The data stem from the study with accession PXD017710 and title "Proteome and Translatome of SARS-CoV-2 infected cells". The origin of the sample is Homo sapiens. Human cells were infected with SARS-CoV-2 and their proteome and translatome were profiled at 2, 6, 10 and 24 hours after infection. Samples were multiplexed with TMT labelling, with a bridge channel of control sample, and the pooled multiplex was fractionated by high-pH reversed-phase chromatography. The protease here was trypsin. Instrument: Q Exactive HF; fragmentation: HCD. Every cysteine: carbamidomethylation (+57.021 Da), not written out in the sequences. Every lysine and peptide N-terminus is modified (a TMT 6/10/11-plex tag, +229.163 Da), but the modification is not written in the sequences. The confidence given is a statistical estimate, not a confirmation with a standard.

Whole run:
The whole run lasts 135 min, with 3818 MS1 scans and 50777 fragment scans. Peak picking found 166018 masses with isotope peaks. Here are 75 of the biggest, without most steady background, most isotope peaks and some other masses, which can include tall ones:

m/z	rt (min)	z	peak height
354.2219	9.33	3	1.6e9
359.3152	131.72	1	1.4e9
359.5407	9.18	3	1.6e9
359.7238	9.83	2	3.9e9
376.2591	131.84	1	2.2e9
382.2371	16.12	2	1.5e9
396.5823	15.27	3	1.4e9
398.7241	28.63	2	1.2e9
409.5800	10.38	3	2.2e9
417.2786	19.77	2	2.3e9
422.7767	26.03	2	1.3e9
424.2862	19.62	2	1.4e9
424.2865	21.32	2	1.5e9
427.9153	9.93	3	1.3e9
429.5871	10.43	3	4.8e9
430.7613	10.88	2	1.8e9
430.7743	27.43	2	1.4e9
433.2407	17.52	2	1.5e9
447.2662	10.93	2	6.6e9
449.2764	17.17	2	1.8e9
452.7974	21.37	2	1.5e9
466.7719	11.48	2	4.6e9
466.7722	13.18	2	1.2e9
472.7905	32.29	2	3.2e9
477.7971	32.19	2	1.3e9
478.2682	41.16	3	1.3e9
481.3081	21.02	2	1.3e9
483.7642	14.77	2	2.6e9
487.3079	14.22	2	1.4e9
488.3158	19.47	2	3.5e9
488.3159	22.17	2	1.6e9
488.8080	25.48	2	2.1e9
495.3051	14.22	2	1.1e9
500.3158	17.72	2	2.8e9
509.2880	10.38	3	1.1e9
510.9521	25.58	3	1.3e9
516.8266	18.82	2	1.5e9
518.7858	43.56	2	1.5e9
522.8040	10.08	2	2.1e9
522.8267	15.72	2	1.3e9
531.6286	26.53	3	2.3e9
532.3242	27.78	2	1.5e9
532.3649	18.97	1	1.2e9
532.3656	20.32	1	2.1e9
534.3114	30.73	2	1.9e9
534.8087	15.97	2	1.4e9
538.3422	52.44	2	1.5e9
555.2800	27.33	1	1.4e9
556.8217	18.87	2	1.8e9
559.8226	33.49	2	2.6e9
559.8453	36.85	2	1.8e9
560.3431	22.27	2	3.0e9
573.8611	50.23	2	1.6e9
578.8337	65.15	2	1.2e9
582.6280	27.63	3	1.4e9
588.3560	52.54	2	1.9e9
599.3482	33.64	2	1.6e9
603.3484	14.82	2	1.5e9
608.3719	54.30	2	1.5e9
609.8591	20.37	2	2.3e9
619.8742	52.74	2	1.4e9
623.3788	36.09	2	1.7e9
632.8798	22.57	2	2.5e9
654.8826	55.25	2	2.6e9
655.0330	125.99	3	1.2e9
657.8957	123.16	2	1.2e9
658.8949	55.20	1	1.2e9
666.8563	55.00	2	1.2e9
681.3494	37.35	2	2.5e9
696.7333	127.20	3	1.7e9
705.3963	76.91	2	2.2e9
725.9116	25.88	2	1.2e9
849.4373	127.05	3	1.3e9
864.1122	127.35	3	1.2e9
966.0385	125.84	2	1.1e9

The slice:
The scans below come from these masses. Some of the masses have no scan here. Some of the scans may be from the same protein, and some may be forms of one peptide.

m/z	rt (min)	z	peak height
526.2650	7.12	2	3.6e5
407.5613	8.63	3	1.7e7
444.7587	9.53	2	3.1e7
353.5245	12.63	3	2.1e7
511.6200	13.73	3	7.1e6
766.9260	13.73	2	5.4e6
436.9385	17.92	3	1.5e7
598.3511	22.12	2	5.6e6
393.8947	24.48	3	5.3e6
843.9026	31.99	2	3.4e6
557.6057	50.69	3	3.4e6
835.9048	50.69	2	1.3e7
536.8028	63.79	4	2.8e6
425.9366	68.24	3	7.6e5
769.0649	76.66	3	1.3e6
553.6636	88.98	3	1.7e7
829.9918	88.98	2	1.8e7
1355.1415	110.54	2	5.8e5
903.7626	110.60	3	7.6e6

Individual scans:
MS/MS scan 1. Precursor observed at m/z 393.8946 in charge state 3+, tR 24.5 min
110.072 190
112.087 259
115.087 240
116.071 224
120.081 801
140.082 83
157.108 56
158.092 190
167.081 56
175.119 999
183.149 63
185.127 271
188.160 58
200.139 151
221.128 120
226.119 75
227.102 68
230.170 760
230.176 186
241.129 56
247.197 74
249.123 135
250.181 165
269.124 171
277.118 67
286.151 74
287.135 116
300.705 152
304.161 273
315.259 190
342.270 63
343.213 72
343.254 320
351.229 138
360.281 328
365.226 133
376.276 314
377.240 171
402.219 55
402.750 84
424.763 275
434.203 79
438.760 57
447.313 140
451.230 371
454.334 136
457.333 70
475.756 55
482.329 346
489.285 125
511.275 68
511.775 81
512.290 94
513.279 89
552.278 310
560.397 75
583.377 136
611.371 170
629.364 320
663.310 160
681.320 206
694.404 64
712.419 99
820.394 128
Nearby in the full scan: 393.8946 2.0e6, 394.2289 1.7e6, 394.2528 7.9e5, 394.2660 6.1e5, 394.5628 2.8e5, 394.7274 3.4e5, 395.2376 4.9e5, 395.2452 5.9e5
Candidate: LRETFER
Match confidence: very high, 99%
Source protein: WW domain-binding protein 11 (WBP11, Q9Y2W2)
Matched peaks: 112.087: Imm-R-NH3; 120.081: Imm-F; 157.108: y1-H2O; 158.092: y1-NH3; 175.119: y1; 221.128: int. TF-CO; 226.119: y3²⁺; 230.170: whole tag; 249.123: int. TF; 250.181: b2²⁺; 277.118: int. FE; 286.151: y2-H2O; 287.135: y2-NH3; 304.161: y2; 315.259: a1; 343.254: b1; 365.226: b4²⁺; 434.203: y3-NH3; 438.760: b5²⁺; 451.230: y3; 482.329: b2-NH3; 552.278: y4; 611.371: b3-NH3; 663.310: y5-H2O; 681.320: y5; 712.419: b4-NH3; 820.394: y6-NH3

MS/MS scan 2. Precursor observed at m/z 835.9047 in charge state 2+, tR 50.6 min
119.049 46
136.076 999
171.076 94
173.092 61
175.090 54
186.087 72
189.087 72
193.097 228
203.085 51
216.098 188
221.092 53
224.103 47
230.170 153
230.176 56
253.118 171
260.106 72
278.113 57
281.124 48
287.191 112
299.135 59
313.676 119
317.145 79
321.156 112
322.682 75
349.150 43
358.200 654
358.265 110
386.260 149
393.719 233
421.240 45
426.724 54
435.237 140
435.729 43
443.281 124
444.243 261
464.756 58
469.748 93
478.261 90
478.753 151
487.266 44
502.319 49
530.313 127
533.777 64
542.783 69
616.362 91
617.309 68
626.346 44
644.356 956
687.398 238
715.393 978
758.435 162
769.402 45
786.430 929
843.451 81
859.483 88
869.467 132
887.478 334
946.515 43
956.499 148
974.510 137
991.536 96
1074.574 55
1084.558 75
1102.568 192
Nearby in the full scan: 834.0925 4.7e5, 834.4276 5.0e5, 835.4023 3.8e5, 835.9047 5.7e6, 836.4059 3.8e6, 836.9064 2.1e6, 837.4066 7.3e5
Candidate: GVGSNAATSQMAGGYA
Match confidence: very high, 99%
Source protein: Plasmolipin (PLLP, Q9Y342)
Matched peaks: 136.076: Imm-Y; 171.076: int. TS-H2O; 173.092: int. AT; 175.090: int. MA-CO; 186.087: int. NA; 189.087: int. TS; 193.097: int. GY-CO; 203.085: int. MA; 216.098: int. SQ; 221.092: int. GY; 230.170: whole tag; 253.118: y2; 260.106: int. QM; 278.113: int. GGY; 287.191: b1; 299.135: int. TSQ-H2O; 317.145: int. TSQ; 349.150: y4-H2O; 358.265: a2; 386.260: b2; 443.281: b3; 502.319: a4; 530.313: b4; 616.362: a5; 626.346: b5-H2O; 644.356: b5; 687.398: a6; 715.393: b6; 758.435: a7; 769.402: b7-NH3; 786.430: b7; 859.483: a8; 869.467: b8-H2O; 887.478: b8; 946.515: a9; 956.499: b9-H2O; 974.510: b9; 1074.574: a10; 1084.558: b10-H2O; 1102.568: b10

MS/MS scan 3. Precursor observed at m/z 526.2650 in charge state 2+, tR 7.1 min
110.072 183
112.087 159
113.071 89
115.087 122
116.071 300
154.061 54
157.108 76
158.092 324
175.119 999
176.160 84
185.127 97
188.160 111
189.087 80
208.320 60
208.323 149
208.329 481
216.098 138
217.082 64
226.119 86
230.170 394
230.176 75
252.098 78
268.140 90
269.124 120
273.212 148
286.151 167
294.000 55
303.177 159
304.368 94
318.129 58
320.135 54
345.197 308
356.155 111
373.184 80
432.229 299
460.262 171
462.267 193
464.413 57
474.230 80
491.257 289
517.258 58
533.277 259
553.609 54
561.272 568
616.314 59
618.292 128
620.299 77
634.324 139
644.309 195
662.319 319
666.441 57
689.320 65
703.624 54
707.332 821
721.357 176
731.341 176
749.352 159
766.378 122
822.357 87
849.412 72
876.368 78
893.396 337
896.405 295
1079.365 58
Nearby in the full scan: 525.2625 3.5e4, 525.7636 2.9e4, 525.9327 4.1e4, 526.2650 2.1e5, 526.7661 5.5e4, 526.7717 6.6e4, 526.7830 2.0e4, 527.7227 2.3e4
Candidate: DSETSQR
Match confidence: very high, 99%
Source protein: Serine hydroxymethyltransferase, mitochondrial (SHMT2, P34897)
Matched peaks: 112.087: Imm-R-NH3; 157.108: y1-H2O; 158.092: y1-NH3; 175.119: y1; 189.087: int. TS; 216.098: int. SQ; 217.082: int. SE; 230.170: whole tag; 286.151: y2-NH3; 303.177: y2; 318.129: int. SET; 345.197: b1; 373.184: y3-NH3; 432.229: b2; 474.230: y4-NH3; 491.257: y4; 517.258: prec-H2O²⁺; 533.277: a3; 561.272: b3; 620.299: y5; 634.324: a4; 644.309: b4-H2O; 662.319: b4; 689.320: y6-H2O; 707.332: y6; 721.357: a5; 731.341: b5-H2O; 749.352: b5

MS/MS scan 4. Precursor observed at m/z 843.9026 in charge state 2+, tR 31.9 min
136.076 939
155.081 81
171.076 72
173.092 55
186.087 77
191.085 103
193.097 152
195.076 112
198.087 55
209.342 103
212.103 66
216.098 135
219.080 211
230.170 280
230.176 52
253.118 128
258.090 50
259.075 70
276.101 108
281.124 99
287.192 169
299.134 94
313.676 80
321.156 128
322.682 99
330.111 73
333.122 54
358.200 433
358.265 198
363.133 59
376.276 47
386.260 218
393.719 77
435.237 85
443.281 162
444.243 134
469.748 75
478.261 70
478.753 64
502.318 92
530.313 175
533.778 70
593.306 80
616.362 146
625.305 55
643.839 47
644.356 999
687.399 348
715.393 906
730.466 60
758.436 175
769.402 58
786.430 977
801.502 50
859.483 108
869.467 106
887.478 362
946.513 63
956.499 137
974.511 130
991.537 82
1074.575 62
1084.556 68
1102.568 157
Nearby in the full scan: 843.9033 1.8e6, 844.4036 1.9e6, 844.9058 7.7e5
Against scan 2, this peptide measures about 16.00 Da heavier. The peaks in common include that scan's b4, b5, b6, b7, b8, b9, b10 and y2.
Candidate: GVGSNAATSQM(+15.99)AGGYA
Match confidence: very high, 99%
Source protein: Plasmolipin (PLLP, Q9Y342)
Matched peaks: 136.076: Imm-Y; 155.081: int. AT-H2O; 173.092: int. AT; 186.087: int. NA; 191.085: int. M(+15.99)A-CO; 198.087: int. SQ-H2O; 216.098: int. SQ; 219.080: int. M(+15.99)A; 230.170: whole tag; 253.118: y2; 276.101: int. QM(+15.99); 287.192: b1; 333.122: int. M(+15.99)AGG; 358.265: a2; 363.133: int. SQM(+15.99); 386.260: b2; 443.281: b3; 502.318: a4; 530.313: b4; 616.362: a5; 644.356: b5; 687.399: a6; 715.393: b6; 758.436: a7; 769.402: b7-NH3; 786.430: b7; 859.483: a8; 869.467: b8-H2O; 887.478: b8; 946.513: a9; 956.499: b9-H2O; 974.511: b9; 1074.575: a10; 1084.556: b10-H2O; 1102.568: b10

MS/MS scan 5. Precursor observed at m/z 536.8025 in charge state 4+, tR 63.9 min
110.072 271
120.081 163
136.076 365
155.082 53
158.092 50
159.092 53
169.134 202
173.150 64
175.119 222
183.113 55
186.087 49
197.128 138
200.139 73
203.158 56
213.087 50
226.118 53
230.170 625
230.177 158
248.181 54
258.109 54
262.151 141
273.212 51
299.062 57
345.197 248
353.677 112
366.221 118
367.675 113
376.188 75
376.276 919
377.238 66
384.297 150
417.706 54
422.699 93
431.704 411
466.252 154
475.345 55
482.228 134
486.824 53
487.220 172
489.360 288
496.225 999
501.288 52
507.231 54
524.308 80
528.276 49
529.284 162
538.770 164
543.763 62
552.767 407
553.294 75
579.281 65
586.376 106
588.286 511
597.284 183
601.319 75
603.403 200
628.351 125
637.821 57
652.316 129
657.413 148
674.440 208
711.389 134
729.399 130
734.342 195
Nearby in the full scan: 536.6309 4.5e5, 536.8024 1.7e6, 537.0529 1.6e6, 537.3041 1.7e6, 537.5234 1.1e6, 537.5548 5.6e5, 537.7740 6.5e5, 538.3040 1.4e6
Candidate: N(+0.98)HDHQEIAVPVANLK
Match confidence: very high, 99%
Source protein: Nucleoplasmin-3 (NPM3, O75607)
Matched peaks: 110.072: Imm-H; 158.092: int. AN-CO; 169.134: int. VP-CO; 186.087: int. AN; 197.128: int. VP; 230.170: whole tag; 258.109: int. QE; 345.197: b1; 367.675: b4²⁺; 376.276: y1; 422.699: b5-H2O²⁺; 431.704: b5²⁺; 487.220: b6-H2O²⁺; 489.360: y2; 496.225: b6²⁺; 543.763: b7-H2O²⁺; 552.767: b7²⁺; 586.376: y3-NH3; 588.286: b8²⁺; 597.284: b3; 603.403: y3; 637.821: b9²⁺; 657.413: y4-NH3; 674.440: y4; 734.342: b4

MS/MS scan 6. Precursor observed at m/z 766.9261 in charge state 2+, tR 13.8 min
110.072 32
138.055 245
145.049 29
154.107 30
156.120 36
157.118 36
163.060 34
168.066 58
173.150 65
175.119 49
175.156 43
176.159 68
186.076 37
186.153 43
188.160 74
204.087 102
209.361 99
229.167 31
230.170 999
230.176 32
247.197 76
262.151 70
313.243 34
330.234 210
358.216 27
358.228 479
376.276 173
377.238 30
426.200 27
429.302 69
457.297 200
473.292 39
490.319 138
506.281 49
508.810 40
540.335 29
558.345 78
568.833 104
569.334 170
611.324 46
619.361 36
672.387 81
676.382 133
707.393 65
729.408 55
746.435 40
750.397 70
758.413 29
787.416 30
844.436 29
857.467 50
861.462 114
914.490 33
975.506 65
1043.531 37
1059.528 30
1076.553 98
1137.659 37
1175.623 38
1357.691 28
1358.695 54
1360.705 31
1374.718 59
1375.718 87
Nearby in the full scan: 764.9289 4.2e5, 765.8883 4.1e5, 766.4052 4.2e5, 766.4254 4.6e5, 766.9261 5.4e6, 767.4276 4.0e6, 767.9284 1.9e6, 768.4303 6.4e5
Candidate: QVTNGQGENK
Match confidence: very high, 99%
Source protein: C-Jun-amino-terminal kinase-interacting protein 4 (SPAG9, O60271)
Matched peaks: 230.170: whole tag; 330.234: a1; 358.228: b1; 376.276: y1; 429.302: a2; 457.297: b2; 473.292: y2-NH3; 490.319: y2; 540.335: b3-H2O; 558.345: b3; 619.361: y3; 672.387: b4; 676.382: y4; 729.408: b5; 758.413: prec-NH3²⁺; 787.416: y5-NH3; 844.436: y6-NH3; 857.467: b6; 861.462: y6; 914.490: b7; 975.506: y7; 1043.531: b8; 1059.528: y8-NH3; 1076.553: y8; 1175.623: y9

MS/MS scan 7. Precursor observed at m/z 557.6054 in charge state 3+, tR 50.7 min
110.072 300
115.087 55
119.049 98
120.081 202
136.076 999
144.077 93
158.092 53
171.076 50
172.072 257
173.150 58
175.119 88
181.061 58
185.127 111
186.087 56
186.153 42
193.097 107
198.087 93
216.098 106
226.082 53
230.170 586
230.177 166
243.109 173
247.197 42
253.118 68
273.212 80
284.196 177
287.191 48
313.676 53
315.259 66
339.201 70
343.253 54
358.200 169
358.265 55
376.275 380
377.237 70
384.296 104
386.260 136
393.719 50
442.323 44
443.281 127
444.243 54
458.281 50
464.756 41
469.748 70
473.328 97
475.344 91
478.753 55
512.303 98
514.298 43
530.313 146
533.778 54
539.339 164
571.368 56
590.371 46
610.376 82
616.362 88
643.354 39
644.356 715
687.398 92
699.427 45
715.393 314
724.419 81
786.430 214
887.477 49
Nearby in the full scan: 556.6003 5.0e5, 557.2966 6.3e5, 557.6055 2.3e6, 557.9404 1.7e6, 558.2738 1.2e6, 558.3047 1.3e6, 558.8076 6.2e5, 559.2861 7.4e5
Same neutral mass as scan 2, in a different charge state and at about the same time. Recurring here: scan 2's b2, b3, b4, b5, b6, b7, b8 and y2.
Candidate: GVGSNAATSQMAGGYA
Match confidence: very high, 99%
Source protein: Plasmolipin (PLLP, Q9Y342)
Matched peaks: 136.076: Imm-Y; 186.087: int. AGG; 230.170: whole tag; 253.118: y2; 287.191: b1; 358.265: a2; 386.260: b2; 443.281: b3; 512.303: b4-H2O; 530.313: b4; 616.362: a5; 644.356: b5; 687.398: a6; 715.393: b6; 786.430: b7; 887.477: b8

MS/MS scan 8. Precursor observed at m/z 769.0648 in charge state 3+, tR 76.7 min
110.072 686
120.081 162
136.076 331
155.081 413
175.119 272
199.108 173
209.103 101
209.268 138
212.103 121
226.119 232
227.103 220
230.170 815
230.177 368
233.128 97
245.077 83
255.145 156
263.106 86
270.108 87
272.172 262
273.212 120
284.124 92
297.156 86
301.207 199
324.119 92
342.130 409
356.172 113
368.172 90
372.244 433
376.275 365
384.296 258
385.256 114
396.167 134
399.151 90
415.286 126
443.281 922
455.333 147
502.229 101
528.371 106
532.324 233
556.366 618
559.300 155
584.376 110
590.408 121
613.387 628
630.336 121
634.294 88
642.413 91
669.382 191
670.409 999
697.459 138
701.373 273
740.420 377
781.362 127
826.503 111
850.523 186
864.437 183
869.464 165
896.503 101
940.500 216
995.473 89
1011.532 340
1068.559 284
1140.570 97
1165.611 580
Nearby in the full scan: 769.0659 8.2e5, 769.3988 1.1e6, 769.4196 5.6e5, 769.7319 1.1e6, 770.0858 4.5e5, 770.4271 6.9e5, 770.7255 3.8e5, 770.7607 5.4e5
Candidate: AAALGGPEDEPGAAEAHFLPR
Match confidence: very high, 99%
Source protein: Male-specific lethal 1 homolog (MSL1, Q68DK7)
Matched peaks: 110.072: Imm-H; 120.081: Imm-F; 155.081: int. GP; 175.119: y1; 199.108: int. PE-CO; 209.103: int. AH; 212.103: int. GGP; 226.119: int. PGA; 227.103: int. PE; 230.170: whole tag; 245.077: int. ED; 255.145: y2-NH3; 272.172: y2; 273.212: a1; 284.124: int. GPE; 297.156: int. PGAA; 301.207: b1; 324.119: int. PED-H2O; 342.130: int. PED; 356.172: int. AHF; 372.244: b2; 385.256: y3; 399.151: int. GPED; 415.286: a3; 443.281: b3; 528.371: a4; 532.324: y4; 556.366: b4; 613.387: b5; 642.413: a6; 669.382: y5; 670.409: b6; 740.420: y6; 869.464: y7; 896.503: b8; 940.500: y8; 1011.532: b9; 1068.559: y10; 1140.570: b10; 1165.611: y11

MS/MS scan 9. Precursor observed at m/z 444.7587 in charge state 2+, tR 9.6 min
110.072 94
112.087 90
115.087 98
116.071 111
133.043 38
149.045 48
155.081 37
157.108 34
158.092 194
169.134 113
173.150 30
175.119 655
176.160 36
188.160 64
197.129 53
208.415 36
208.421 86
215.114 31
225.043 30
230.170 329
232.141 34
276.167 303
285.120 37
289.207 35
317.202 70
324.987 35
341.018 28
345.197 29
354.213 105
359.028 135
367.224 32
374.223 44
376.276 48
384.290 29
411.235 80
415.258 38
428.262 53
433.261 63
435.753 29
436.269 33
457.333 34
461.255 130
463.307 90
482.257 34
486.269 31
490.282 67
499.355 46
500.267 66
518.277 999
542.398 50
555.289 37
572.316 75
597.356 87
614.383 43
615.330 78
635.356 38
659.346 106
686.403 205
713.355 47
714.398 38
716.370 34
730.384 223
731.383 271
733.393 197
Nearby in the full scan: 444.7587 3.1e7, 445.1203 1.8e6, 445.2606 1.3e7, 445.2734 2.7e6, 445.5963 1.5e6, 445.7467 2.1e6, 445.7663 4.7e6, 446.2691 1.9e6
Candidate: SGSGPVR
Match confidence: high, 95%
Source protein: Nucleoplasmin-3 (NPM3, O75607)
Matched peaks: 112.087: Imm-R-NH3; 155.081: int. GP; 157.108: y1-H2O; 158.092: y1-NH3; 169.134: int. PV-CO; 175.119: y1; 197.129: int. PV; 230.170: whole tag; 289.207: a1; 317.202: b1; 354.213: y3-NH3; 374.223: b2; 411.235: y4-NH3; 428.262: y4; 433.261: a3; 435.753: prec-H2O²⁺; 461.255: b3; 490.282: a4; 500.267: b4-H2O; 518.277: b4; 555.289: y6-NH3; 572.316: y6; 615.330: b5; 686.403: a6; 714.398: b6

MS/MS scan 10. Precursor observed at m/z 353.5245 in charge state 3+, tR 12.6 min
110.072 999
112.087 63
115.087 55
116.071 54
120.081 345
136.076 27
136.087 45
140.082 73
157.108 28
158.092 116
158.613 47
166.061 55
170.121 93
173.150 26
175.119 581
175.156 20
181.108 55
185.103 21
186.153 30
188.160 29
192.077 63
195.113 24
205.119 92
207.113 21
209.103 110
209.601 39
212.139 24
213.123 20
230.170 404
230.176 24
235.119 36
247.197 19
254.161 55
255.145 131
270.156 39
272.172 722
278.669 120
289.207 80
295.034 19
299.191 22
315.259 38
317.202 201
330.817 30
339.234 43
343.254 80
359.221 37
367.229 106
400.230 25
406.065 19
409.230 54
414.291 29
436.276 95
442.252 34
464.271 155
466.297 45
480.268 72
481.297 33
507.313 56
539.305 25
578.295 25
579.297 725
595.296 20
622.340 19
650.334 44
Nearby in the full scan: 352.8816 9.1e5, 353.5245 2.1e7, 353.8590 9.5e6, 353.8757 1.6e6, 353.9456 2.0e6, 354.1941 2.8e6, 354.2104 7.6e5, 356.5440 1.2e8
Candidate: SFDAHPR
Match confidence: very high, 99%
Source protein: C-Jun-amino-terminal kinase-interacting protein 4 (SPAG9, O60271) (or a close relative)
Matched peaks: 110.072: Imm-H; 112.087: Imm-R-NH3; 120.081: Imm-F; 157.108: y1-H2O; 158.092: y1-NH3; 175.119: y1; 181.108: int. AH-CO; 205.119: y3²⁺; 209.103: int. AH; 230.170: whole tag; 235.119: int. HP; 254.161: y2-H2O; 255.145: y2-NH3; 272.172: y2; 289.207: a1; 317.202: b1; 409.230: y3; 436.276: a2; 464.271: b2; 480.268: y4; 579.297: b3; 595.296: y5; 622.340: a4; 650.334: b4

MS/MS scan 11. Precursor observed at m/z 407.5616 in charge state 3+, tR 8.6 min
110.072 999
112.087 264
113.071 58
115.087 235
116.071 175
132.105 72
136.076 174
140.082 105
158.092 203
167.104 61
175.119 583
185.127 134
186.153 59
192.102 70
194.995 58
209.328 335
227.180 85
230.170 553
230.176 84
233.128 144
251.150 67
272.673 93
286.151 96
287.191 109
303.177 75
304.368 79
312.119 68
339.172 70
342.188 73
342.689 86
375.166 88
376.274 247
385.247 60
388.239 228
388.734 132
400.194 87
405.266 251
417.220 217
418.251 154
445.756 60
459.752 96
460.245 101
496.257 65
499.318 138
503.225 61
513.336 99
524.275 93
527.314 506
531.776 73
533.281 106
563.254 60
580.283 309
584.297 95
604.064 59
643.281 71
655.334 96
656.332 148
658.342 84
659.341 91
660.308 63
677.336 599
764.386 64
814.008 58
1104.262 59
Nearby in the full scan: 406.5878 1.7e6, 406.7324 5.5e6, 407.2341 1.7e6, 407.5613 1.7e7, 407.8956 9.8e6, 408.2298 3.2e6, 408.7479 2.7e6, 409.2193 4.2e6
Candidate: GTRPYNQR
Match confidence: very high, 99%
Source protein: Plasmolipin (PLLP, Q9Y342)
Matched peaks: 112.087: Imm-R-NH3; 136.076: Imm-Y; 158.092: y1-NH3; 175.119: y1; 230.170: whole tag; 272.673: b3²⁺; 286.151: y2-NH3; 287.191: b1; 303.177: y2; 339.172: y5²⁺; 375.166: int. PYN; 388.239: b2; 400.194: y3-NH3; 417.220: y3; 459.752: b6²⁺; 503.225: int. PYNQ; 527.314: b3-NH3; 563.254: y4-NH3; 580.283: y4; 660.308: y5-NH3; 677.336: y5

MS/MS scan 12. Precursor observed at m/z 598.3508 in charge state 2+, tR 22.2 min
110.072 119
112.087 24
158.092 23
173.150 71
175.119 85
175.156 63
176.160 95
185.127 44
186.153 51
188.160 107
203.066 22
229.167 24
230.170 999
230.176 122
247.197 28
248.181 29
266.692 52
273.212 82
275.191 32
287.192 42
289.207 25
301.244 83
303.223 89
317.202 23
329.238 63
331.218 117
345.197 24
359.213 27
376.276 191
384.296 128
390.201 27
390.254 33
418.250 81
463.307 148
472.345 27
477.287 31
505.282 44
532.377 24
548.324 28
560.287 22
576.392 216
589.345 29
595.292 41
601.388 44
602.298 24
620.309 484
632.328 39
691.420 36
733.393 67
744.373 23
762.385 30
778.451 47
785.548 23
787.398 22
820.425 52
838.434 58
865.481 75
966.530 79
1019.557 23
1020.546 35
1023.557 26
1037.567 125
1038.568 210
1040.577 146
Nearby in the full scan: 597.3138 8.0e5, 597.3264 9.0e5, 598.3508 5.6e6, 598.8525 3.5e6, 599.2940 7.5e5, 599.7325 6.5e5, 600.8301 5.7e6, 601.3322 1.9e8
Candidate: TSSDLSK
Match confidence: very high, 99%
Source protein: Thioredoxin-like protein 4B (TXNL4B, Q9NX01)
Matched peaks: 230.170: whole tag; 303.223: a1; 331.218: b1; 376.276: y1; 390.254: a2; 418.250: b2; 463.307: y2; 477.287: a3; 505.282: b3; 576.392: y3; 589.345: prec-H2O²⁺; 602.298: b4-H2O; 620.309: b4; 691.420: y4; 733.393: b5; 778.451: y5; 820.425: b6; 865.481: y6

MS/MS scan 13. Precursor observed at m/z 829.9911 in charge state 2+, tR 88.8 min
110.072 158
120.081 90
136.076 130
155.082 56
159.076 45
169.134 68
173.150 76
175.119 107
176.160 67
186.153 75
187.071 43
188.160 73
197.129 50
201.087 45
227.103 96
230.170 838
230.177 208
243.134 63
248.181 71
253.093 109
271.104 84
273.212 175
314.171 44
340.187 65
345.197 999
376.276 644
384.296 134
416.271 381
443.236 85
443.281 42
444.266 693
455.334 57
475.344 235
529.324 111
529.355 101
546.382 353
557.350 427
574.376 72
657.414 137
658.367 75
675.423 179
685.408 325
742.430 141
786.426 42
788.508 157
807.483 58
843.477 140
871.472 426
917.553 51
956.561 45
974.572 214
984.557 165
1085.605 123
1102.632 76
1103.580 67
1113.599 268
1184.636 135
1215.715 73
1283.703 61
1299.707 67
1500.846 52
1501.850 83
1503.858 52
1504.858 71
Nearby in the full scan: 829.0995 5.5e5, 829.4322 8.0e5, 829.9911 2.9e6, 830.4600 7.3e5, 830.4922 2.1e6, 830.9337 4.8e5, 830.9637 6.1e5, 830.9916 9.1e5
Candidate: DVLQGELEAVK
Match confidence: very high, 99%
Source protein: C-Jun-amino-terminal kinase-interacting protein 4 (SPAG9, O60271)
Matched peaks: 159.076: int. GE-CO; 187.071: int. GE; 201.087: int. EA; 230.170: whole tag; 243.134: int. EL; 314.171: int. LEA; 345.197: b1; 376.276: y1; 416.271: a2; 444.266: b2; 475.344: y2; 529.355: a3; 546.382: y3; 557.350: b3; 657.414: y4-H2O; 675.423: y4; 685.408: b4; 742.430: b5; 788.508: y5; 843.477: a6; 871.472: b6; 917.553: y6; 956.561: y7-H2O; 974.572: y7; 984.557: b7; 1085.605: y8-NH3; 1102.632: y8; 1113.599: b8; 1184.636: b9; 1215.715: y9; 1283.703: b10

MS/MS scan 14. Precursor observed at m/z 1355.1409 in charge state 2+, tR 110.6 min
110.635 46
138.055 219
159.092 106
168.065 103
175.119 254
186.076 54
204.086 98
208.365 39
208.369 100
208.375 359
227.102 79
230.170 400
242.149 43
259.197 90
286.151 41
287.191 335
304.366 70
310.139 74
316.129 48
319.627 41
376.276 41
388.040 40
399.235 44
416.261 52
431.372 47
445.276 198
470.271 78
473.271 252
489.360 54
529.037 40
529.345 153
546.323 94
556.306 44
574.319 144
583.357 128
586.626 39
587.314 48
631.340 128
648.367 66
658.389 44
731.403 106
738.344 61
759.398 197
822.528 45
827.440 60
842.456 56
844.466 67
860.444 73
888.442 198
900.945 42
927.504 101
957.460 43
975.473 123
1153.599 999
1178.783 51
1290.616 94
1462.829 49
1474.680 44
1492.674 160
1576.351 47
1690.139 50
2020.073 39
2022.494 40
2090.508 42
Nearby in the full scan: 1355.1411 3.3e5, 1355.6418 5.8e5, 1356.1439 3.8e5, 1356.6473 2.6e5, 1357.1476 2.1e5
Candidate: GWTGQESLSDSDPEM(+15.99)WELLQR
Match confidence: very high, 99%
Source protein: Serine hydroxymethyltransferase, mitochondrial (SHMT2, P34897)
Matched peaks: 159.092: Imm-W; 175.119: y1; 227.102: int. PE; 230.170: whole tag; 242.149: int. LQ; 259.197: a1; 286.151: y2-NH3; 287.191: b1; 316.129: int. WE; 399.235: y3-NH3; 416.261: y3; 445.276: a2; 473.271: b2; 529.345: y4; 546.323: a3; 556.306: b3-H2O; 574.319: b3; 631.340: b4; 658.389: y5; 731.403: a5; 759.398: b5; 827.440: y6-NH3; 844.466: y6; 860.444: a6; 888.442: b6; 927.504: y7-CH4SO; 957.460: b7-H2O; 975.473: b7; 1153.599: y9-CH4SO; 1290.616: b10; 1492.674: b12

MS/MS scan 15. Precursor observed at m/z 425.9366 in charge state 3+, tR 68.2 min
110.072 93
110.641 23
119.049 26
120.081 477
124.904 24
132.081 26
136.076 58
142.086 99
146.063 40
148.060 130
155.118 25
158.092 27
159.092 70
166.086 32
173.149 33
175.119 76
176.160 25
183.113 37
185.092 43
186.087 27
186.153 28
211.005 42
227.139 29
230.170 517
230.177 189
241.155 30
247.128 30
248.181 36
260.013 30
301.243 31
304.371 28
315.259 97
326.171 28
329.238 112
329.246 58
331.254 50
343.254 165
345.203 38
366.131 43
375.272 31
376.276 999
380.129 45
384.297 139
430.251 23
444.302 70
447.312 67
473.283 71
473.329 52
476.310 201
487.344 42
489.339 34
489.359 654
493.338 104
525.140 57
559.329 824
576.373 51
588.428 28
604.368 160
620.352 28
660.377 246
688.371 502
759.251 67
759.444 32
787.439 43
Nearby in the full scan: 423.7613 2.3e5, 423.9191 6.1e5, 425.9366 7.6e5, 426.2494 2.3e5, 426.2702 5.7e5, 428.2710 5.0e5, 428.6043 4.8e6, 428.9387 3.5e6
Candidate: ITDEVLK
Match confidence: very high, 98%
Source protein: B-cell lymphoma/leukemia 10 (BCL10, O95999)
Matched peaks: 230.170: whole tag; 315.259: a1; 343.254: b1; 376.276: y1; 444.302: b2; 489.359: y2; 559.329: b3; 588.428: y3; 660.377: a4; 688.371: b4; 759.444: a5; 787.439: b5

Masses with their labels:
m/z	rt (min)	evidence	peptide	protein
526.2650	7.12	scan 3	DSETSQR	SHMT2
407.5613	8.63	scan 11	GTRPYNQR	PLLP
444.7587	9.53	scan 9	SGSGPVR	NPM3
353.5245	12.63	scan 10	SFDAHPR	SPAG9 (or a close relative)
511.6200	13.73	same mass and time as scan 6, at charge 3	QVTNGQGENK	SPAG9
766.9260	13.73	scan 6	QVTNGQGENK	SPAG9
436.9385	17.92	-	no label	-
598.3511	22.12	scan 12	TSSDLSK	TXNL4B
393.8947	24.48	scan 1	LRETFER	WBP11
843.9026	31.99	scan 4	GVGSNAATSQM(+15.99)AGGYA	PLLP
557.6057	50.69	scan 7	GVGSNAATSQMAGGYA	PLLP
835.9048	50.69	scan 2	GVGSNAATSQMAGGYA	PLLP
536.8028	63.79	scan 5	N(+0.98)HDHQEIAVPVANLK	NPM3
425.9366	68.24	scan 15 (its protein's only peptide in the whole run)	ITDEVLK	BCL10 (rests on one peptide)
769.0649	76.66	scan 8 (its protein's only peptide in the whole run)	AAALGGPEDEPGAAEAHFLPR	MSL1 (rests on one peptide)
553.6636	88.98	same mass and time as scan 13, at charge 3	DVLQGELEAVK	SPAG9
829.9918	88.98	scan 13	DVLQGELEAVK	SPAG9
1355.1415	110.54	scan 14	GWTGQESLSDSDPEM(+15.99)WELLQR	SHMT2
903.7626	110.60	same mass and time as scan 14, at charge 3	GWTGQESLSDSDPEM(+15.99)WELLQR	SHMT2

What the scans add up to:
- Scans 2, 4, 7 and 11: 2 peptides of Plasmolipin (PLLP, Q9Y342). These scans cover residues 133-140 and 167-182 of its 182 residues.
- Scans 3 and 14: 2 peptides of Serine hydroxymethyltransferase, mitochondrial (SHMT2, P34897). These scans cover residues 42-62 and 475-481 of its 504 residues.
- Scans 5 and 9: 2 peptides of Nucleoplasmin-3 (NPM3, O75607). These scans cover residues 88-102 and 126-132 of its 178 residues.
- Scans 6, 10 and 13: 3 peptides of C-Jun-amino-terminal kinase-interacting protein 4 (SPAG9, O60271). These scans cover residues 446-456, 656-665 and 1081-1087 of its 1321 residues. 1 of the peptides could also come from a close relative.